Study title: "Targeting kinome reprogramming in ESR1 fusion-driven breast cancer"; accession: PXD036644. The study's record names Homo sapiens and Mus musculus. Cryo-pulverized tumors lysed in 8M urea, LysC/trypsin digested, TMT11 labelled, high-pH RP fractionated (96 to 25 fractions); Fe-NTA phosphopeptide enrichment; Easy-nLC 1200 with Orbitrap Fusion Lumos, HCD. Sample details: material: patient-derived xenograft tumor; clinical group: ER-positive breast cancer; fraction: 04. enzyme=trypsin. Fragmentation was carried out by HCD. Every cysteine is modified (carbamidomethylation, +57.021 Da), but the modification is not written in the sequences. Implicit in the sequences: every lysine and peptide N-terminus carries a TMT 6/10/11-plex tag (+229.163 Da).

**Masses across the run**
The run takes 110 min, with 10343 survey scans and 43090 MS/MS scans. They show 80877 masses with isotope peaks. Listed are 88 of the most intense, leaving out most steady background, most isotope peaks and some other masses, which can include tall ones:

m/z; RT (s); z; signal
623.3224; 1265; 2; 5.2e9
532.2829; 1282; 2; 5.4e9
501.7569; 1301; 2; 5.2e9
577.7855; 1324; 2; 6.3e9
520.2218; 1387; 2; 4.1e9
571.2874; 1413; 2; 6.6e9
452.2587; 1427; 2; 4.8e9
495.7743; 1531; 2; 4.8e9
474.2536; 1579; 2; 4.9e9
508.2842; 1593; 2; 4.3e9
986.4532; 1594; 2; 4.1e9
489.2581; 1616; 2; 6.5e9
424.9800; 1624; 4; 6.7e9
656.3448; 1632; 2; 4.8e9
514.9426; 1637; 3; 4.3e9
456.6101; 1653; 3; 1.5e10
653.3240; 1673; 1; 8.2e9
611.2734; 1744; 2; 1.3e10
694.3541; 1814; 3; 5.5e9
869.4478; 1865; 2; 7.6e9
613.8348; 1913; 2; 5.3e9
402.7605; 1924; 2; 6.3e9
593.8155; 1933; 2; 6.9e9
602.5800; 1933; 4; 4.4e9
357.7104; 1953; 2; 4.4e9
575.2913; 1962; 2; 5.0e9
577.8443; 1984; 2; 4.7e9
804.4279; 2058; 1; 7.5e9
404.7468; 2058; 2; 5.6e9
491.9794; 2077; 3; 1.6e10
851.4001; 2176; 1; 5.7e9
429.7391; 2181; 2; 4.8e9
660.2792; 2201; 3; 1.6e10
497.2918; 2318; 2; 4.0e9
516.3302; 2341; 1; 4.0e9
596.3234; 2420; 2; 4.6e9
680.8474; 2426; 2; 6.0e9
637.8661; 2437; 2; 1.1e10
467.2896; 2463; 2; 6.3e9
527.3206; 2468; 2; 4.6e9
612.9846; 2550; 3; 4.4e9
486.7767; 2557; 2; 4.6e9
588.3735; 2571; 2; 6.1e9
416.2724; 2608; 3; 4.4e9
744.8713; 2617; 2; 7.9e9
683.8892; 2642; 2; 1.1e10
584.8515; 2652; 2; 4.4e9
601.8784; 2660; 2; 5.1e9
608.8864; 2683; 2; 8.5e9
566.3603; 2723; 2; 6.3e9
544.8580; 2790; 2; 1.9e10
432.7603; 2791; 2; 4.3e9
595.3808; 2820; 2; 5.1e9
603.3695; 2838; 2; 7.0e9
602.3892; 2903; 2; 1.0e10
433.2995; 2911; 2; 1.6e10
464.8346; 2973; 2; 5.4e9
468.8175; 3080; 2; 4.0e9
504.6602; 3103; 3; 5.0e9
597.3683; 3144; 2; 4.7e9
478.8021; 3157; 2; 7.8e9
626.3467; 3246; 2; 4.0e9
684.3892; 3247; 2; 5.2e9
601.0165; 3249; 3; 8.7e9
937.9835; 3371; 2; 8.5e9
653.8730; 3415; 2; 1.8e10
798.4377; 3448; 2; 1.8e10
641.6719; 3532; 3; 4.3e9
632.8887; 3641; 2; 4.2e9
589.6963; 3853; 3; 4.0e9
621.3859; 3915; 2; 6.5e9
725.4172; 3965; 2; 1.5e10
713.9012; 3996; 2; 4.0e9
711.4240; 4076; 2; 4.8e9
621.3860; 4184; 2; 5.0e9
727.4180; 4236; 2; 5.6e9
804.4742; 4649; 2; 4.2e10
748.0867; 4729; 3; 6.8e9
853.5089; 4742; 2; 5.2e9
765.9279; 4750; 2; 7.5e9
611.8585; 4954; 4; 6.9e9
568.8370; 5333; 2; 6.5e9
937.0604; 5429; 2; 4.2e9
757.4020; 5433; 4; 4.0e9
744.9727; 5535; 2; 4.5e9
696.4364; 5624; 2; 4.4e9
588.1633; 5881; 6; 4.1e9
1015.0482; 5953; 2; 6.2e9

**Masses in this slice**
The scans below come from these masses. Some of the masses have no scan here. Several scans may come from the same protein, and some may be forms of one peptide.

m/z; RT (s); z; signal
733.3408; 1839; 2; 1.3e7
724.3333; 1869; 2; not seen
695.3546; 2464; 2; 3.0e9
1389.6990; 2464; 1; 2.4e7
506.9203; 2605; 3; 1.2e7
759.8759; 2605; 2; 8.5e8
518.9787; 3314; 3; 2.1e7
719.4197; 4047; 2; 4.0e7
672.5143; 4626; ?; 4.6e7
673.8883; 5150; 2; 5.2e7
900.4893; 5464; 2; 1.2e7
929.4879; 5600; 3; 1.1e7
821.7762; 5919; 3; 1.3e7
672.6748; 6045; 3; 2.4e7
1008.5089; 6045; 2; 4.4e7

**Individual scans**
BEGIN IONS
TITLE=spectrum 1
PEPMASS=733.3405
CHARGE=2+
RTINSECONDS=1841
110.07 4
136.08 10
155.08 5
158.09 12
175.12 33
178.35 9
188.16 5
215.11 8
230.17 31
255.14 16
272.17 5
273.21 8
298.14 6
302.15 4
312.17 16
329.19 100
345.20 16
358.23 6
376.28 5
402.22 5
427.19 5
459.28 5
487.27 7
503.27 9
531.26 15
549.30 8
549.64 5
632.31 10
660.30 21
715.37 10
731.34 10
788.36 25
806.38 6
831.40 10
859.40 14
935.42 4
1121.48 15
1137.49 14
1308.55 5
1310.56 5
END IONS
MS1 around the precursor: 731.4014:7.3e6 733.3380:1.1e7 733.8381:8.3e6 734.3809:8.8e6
Interpreted peaks:
- y3, 329.19
- y1, 175.12
- intact tag, 230.17
- b6, 788.36
- b4, 660.30
- b1, 345.20
- y2-NH3, 255.14
- y3-NH3, 312.17
- y11, 1121.48
- b3, 531.26
- b7, 859.40
- b9, 1137.49
- y1-NH3, 158.09
- b5, 731.34
- a4, 632.31
- a7, 831.40
- Y immonium, 136.08
- a3, 503.27
- y8, 806.38
- internal GP, 155.08
- y2, 272.17
- y4-NH3, 427.19
- b2, 402.22
- y9, 935.42
Proposed sequence: DGEEAGAYDGPR (almost certain, 99%)
From: Protein disulfide-isomerase A3 (PDIA3, P30101, Homo sapiens)

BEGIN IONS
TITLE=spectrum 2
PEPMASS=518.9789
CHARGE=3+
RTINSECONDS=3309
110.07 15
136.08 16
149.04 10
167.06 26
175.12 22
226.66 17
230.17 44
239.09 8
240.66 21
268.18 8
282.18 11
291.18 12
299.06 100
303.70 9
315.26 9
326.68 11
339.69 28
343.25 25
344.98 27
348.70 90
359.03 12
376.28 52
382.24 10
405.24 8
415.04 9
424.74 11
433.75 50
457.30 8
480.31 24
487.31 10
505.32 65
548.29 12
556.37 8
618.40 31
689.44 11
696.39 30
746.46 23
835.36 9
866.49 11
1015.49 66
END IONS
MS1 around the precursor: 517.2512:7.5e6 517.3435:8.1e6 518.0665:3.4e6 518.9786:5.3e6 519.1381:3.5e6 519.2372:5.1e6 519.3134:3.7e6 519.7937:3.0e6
Interpreted peaks:
- b4^2, 348.70
- y2, 505.32
- y1, 376.28
- b6^2, 433.75
- intact tag, 230.17
- y3, 618.40
- b4, 696.39
- b4-H2O^2, 339.69
- b1, 343.25
- b2, 480.31
- y5, 746.46
- b2^2, 240.66
- H immonium, 110.07
- b3^2, 291.18
- b3-H2O^2, 282.18
- b6, 866.49
- b6-H2O^2, 424.74
- y4, 689.44
- y2-H2O, 487.31
- a1, 315.26
- b5^2, 405.24
Proposed sequence: IHTDLGALEK (almost certain, 99%)
From: MLV-related proviral Env polyprotein (P10404, Mus musculus)

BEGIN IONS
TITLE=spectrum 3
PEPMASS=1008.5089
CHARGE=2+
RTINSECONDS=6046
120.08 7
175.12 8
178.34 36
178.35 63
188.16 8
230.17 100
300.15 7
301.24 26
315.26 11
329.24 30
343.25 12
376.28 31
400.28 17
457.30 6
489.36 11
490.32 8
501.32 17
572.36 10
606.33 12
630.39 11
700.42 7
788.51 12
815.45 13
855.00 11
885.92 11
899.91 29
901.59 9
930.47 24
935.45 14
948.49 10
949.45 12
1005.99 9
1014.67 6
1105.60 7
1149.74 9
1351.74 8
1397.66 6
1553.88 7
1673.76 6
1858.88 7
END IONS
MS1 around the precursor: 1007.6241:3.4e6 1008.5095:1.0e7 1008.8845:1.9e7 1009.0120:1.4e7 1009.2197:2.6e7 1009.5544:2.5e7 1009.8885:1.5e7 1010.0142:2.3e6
Interpreted peaks:
- intact tag, 230.17
- b1, 343.25
- y5, 606.33
- a1, 315.26
- b7, 948.49
- y1, 175.12
- b2, 490.32
- F immonium, 120.08
- y14, 1673.76
- y12, 1397.66
Proposed sequence: LFESGQGWFEGLFNR (highly likely, 90%)
From: MLV-related proviral Env polyprotein (P10404, Mus musculus) (or a close relative)

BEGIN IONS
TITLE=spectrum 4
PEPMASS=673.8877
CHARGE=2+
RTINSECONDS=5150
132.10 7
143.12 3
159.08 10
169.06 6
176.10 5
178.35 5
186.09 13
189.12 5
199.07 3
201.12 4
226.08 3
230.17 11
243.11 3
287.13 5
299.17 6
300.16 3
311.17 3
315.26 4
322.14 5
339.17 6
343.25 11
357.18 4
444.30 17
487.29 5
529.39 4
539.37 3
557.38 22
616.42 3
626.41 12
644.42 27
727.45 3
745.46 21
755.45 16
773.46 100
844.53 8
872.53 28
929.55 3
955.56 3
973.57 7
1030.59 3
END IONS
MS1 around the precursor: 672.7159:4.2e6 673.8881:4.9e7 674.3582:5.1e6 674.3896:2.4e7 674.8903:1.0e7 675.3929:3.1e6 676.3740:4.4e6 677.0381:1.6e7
Interpreted peaks:
- b5, 773.46
- b6, 872.53
- b4, 644.42
- b3, 557.38
- a5, 745.46
- b2, 444.30
- b5-H2O, 755.45
- internal GQ, 186.09
- b4-H2O, 626.41
- intact tag, 230.17
- b1, 343.25
- internal TG, 159.08
- a6, 844.53
- b7, 973.57
- y1, 132.10
- y3-H2O, 299.17
- y2, 189.12
- internal TGQ, 287.13
- a1, 315.26
- internal LS, 201.12
- y4-NH3, 357.18
- a3, 529.39
- y3-NH3, 300.16
- b7-H2O, 955.56
- internal GQG, 243.11
- b8, 1030.59
- a4, 616.42
- b3-H2O, 539.37
Proposed sequence: LTLSEVTGQGL (almost certain, 99%)
From: MLV-related proviral Env polyprotein (P10404, Mus musculus)

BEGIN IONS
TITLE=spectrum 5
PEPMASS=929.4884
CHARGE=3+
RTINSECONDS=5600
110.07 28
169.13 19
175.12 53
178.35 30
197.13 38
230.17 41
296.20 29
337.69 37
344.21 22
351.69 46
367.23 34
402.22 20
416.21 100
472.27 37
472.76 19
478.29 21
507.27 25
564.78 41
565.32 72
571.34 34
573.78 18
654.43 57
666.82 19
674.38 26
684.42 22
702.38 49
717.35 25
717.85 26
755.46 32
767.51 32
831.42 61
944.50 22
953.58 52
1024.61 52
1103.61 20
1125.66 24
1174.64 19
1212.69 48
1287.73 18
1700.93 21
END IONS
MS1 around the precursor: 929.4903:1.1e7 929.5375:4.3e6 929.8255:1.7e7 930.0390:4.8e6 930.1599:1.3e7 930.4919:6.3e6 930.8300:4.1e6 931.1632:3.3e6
Interpreted peaks:
- b5^2, 416.21
- b3, 565.32
- b5, 831.42
- y6, 654.43
- y1, 175.12
- y10, 1024.61
- y9, 953.58
- b4, 702.38
- y12, 1212.69
- b4^2, 351.69
- intact tag, 230.17
- b8^2, 564.78
- internal PV, 197.13
- internal PVVA, 367.23
- y7, 767.51
- internal PVV, 296.20
- H immonium, 110.07
- a4, 674.38
- b7^2, 507.27
- y11, 1125.66
- b6, 944.50
- b2, 478.29
- b10^2, 666.82
- b6^2, 472.76
- internal PV-CO, 169.13
Proposed sequence: TFSHELS(-18.01)DFGLESTAGEIPVVAIR (about even, 60%) / TFSHELSD(-18.01)FGLESTAGEIPVVAIR (less likely, 30%)
The doubt is over which residue is modified.
From: Protein disulfide-isomerase A3 (PDIA3, P30101, Homo sapiens)

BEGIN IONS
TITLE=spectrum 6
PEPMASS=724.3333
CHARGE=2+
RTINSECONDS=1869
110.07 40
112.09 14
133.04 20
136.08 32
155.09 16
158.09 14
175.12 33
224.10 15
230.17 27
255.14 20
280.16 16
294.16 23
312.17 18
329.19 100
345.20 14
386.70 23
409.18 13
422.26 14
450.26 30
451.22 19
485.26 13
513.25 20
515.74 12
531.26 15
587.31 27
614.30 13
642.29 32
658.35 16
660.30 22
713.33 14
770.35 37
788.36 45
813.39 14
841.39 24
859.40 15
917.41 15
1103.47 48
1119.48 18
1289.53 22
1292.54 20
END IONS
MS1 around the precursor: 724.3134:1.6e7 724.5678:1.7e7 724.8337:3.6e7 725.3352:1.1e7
Interpreted peaks: no ion series assigned
Proposed sequence: unknown

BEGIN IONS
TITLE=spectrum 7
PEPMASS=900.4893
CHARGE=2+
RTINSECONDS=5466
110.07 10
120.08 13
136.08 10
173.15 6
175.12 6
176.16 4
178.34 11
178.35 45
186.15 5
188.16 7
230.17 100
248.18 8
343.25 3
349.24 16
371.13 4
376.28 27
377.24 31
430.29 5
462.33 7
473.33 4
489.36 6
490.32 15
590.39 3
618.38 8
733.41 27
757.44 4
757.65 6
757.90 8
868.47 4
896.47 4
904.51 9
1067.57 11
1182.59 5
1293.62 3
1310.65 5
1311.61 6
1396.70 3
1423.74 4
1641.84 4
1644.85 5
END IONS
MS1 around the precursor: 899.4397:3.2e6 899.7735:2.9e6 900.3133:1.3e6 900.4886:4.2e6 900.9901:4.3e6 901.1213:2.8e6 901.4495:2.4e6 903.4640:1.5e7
Interpreted peaks:
- intact tag, 230.17
- b1, 377.24
- y1, 376.28
- b4, 733.41
- a1, 349.24
- b2, 490.32
- F immonium, 120.08
- y7, 1067.57
- Y immonium, 136.08
- y6, 904.51
- b3, 618.38
- a2, 462.33
- b9, 1311.61
- y2, 489.36
- y8, 1182.59
- y9, 1310.65
- b5, 896.47
- y10, 1423.74
- a5, 868.47
- y5, 757.44
- a3, 590.39
Proposed sequence: FLQDYFD(-18.01)GNLK (highly likely, 85%)
From: Protein disulfide-isomerase A3 (PDIA3, P30101, Homo sapiens)

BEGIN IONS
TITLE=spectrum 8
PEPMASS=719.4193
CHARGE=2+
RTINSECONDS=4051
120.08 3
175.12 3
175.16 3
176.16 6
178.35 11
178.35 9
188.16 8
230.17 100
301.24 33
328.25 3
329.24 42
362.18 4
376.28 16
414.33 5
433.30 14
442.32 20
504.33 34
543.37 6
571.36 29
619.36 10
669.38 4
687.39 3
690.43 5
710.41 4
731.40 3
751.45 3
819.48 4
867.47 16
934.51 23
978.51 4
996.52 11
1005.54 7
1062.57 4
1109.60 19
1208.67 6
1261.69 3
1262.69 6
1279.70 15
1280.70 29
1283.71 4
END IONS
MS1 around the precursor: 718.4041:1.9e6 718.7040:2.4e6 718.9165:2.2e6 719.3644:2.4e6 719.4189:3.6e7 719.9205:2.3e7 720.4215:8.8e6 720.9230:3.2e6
Interpreted peaks:
- intact tag, 230.17
- b1, 329.24
- y3, 504.33
- a1, 301.24
- b3, 571.36
- b6, 934.51
- b2, 442.32
- y8, 1109.60
- y1, 376.28
- y6, 867.47
- y2, 433.30
- y7, 996.52
- y4, 619.36
- b7, 1005.54
- a3, 543.37
- a2, 414.33
- b5, 819.48
- b8, 1062.57
- precursor-H2O^2, 710.41
- y7-H2O, 978.51
- F immonium, 120.08
Proposed sequence: VLEFTDAGK (almost certain, 99%)
From: MLV-related proviral Env polyprotein (P10404, Mus musculus)

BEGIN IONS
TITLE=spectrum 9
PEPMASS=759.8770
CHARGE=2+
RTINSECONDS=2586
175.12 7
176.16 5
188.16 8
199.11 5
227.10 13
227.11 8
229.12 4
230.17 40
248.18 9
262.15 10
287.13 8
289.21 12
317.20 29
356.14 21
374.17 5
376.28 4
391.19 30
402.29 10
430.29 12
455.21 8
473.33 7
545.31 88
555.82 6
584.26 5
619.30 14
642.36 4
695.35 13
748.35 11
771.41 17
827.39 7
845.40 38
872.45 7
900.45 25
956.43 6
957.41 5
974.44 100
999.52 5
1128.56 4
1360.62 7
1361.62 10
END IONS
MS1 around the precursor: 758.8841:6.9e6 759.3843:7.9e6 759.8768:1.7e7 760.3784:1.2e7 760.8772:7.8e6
Interpreted peaks:
- y8, 974.44
- b3, 545.31
- intact tag, 230.17
- y3, 391.19
- b1, 317.20
- b6, 900.45
- internal PEE, 356.14
- b5, 771.41
- y5, 619.30
- internal PE, 227.10
- b2, 430.29
- a1, 289.21
- y6, 748.35
- a2, 402.29
- internal IDPE, 455.21
- y2-NH3, 287.13
- a6, 872.45
- y8-H2O, 956.43
- internal PEEVE, 584.26
- y8-NH3, 957.41
- internal PE-CO, 199.11
- y3-NH3, 374.17
- b7, 999.52
- b4, 642.36
- internal ID, 229.12
- b8, 1128.56
Proposed sequence: SIDPEEVESRE (almost certain, 99%)
From: MLV-related proviral Env polyprotein (P10404, Mus musculus) (or a close relative)

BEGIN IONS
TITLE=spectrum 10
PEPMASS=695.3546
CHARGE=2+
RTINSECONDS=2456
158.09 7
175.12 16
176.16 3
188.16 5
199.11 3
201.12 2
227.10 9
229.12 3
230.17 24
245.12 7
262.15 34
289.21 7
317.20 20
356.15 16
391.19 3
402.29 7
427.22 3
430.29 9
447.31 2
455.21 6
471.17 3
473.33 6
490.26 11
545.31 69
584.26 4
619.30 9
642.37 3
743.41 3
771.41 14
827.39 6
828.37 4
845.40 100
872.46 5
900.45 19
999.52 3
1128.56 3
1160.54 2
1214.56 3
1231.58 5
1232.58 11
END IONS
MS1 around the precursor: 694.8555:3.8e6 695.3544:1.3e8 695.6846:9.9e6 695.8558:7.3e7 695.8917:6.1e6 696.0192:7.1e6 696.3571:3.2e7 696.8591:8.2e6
Relative to scan 9, the neutral mass is about 129.04 Da lighter. Recurring here: scan 9's b1, b2, b3, b4, b5, b6, b7 and b8. Shifted by that mass: scan 9's y3 to 262.15 (y2 here), y5 to 490.26 (y4 here), y6 to 619.30 (y5 here), y8 to 845.40 (y7 here).
Interpreted peaks:
- y7, 845.40
- b3, 545.31
- y2, 262.15
- intact tag, 230.17
- b1, 317.20
- b6, 900.45
- internal PEE, 356.15
- y1, 175.12
- b5, 771.41
- y4, 490.26
- y5, 619.30
- internal PE, 227.10
- b2, 430.29
- a1, 289.21
- y1-NH3, 158.09
- y2-NH3, 245.12
- a2, 402.29
- internal IDPE, 455.21
- y7-H2O, 827.39
- a6, 872.46
- y7-NH3, 828.37
- internal PEEVE, 584.26
- a5, 743.41
- b4, 642.37
- internal PE-CO, 199.11
- b7, 999.52
- internal ID, 229.12
- internal DPEE, 471.17
- y3, 391.19
- b8, 1128.56
- internal ID-CO, 201.12
Proposed sequence: SIDPEEVESR (almost certain, 99%)
From: MLV-related proviral Env polyprotein (P10404, Mus musculus) (or a close relative)

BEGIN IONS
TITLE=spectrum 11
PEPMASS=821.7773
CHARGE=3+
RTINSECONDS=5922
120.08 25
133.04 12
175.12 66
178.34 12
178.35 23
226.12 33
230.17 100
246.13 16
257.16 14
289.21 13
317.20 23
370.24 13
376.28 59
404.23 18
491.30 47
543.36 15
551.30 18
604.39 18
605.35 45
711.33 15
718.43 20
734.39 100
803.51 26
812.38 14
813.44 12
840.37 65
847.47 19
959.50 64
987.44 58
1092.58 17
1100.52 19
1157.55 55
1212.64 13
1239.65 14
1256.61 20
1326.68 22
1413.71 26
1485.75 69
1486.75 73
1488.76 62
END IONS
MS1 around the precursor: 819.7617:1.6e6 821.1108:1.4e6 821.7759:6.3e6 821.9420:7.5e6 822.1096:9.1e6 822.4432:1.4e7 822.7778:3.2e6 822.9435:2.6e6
Interpreted peaks:
- b4, 734.39
- intact tag, 230.17
- b11-NH3, 1486.75
- b11-H2O, 1485.75
- b6, 959.50
- y1, 376.28
- y2, 491.30
- b3, 605.35
- internal PQ, 226.12
- F immonium, 120.08
- y4, 718.43
- y5, 847.47
- y3, 604.39
- b9-H2O, 1212.64
- b5-H2O, 813.44
- C(cam) immonium, 133.04
Proposed sequence: LFDEPQLASLCLENIDK (almost certain, 99%)
From: BTB/POZ domain-containing protein 2 (BTBD2, Q9BX70, Homo sapiens)

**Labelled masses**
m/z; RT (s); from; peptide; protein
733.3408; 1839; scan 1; DGEEAGAYDGPR; PDIA3
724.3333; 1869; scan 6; unlabelled; -
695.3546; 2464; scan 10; SIDPEEVESR; MLV-related proviral Env polyprotein (P10404) (or a close relative)
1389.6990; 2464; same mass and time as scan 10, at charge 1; SIDPEEVESR; MLV-related proviral Env polyprotein (P10404) (or a close relative)
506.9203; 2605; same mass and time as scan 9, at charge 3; SIDPEEVESRE; MLV-related proviral Env polyprotein (P10404) (or a close relative)
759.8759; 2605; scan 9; SIDPEEVESRE; MLV-related proviral Env polyprotein (P10404) (or a close relative)
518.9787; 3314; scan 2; IHTDLGALEK; MLV-related proviral Env polyprotein (P10404)
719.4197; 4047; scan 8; VLEFTDAGK; MLV-related proviral Env polyprotein (P10404)
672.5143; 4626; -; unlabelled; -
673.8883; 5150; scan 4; LTLSEVTGQGL; MLV-related proviral Env polyprotein (P10404)
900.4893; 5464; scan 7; FLQDYFD(-18.01)GNLK; PDIA3
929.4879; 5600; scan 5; TFSHELS(-18.01)DFGLESTAGEIPVVAIR (site uncertain); PDIA3
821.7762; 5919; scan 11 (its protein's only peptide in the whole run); LFDEPQLASLCLENIDK; BTBD2 (rests on one peptide)
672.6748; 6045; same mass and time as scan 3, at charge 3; LFESGQGWFEGLFNR; MLV-related proviral Env polyprotein (P10404) (or a close relative)
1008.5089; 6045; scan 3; LFESGQGWFEGLFNR; MLV-related proviral Env polyprotein (P10404) (or a close relative)

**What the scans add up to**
- Scans 1, 5 and 7: 3 peptides of Protein disulfide-isomerase A3 (PDIA3, P30101, Homo sapiens). These scans cover residues 108-119, 306-329 and 352-362 of its 505 residues.
- Scans 2, 3, 4, 8, 9 and 10: 6 peptides of MLV-related proviral Env polyprotein (P10404, Mus musculus). These scans cover residues 185-193, 345-355, 483-492, 560-574 and 631-641 of its 641 residues. 3 of the peptides could also come from a close relative.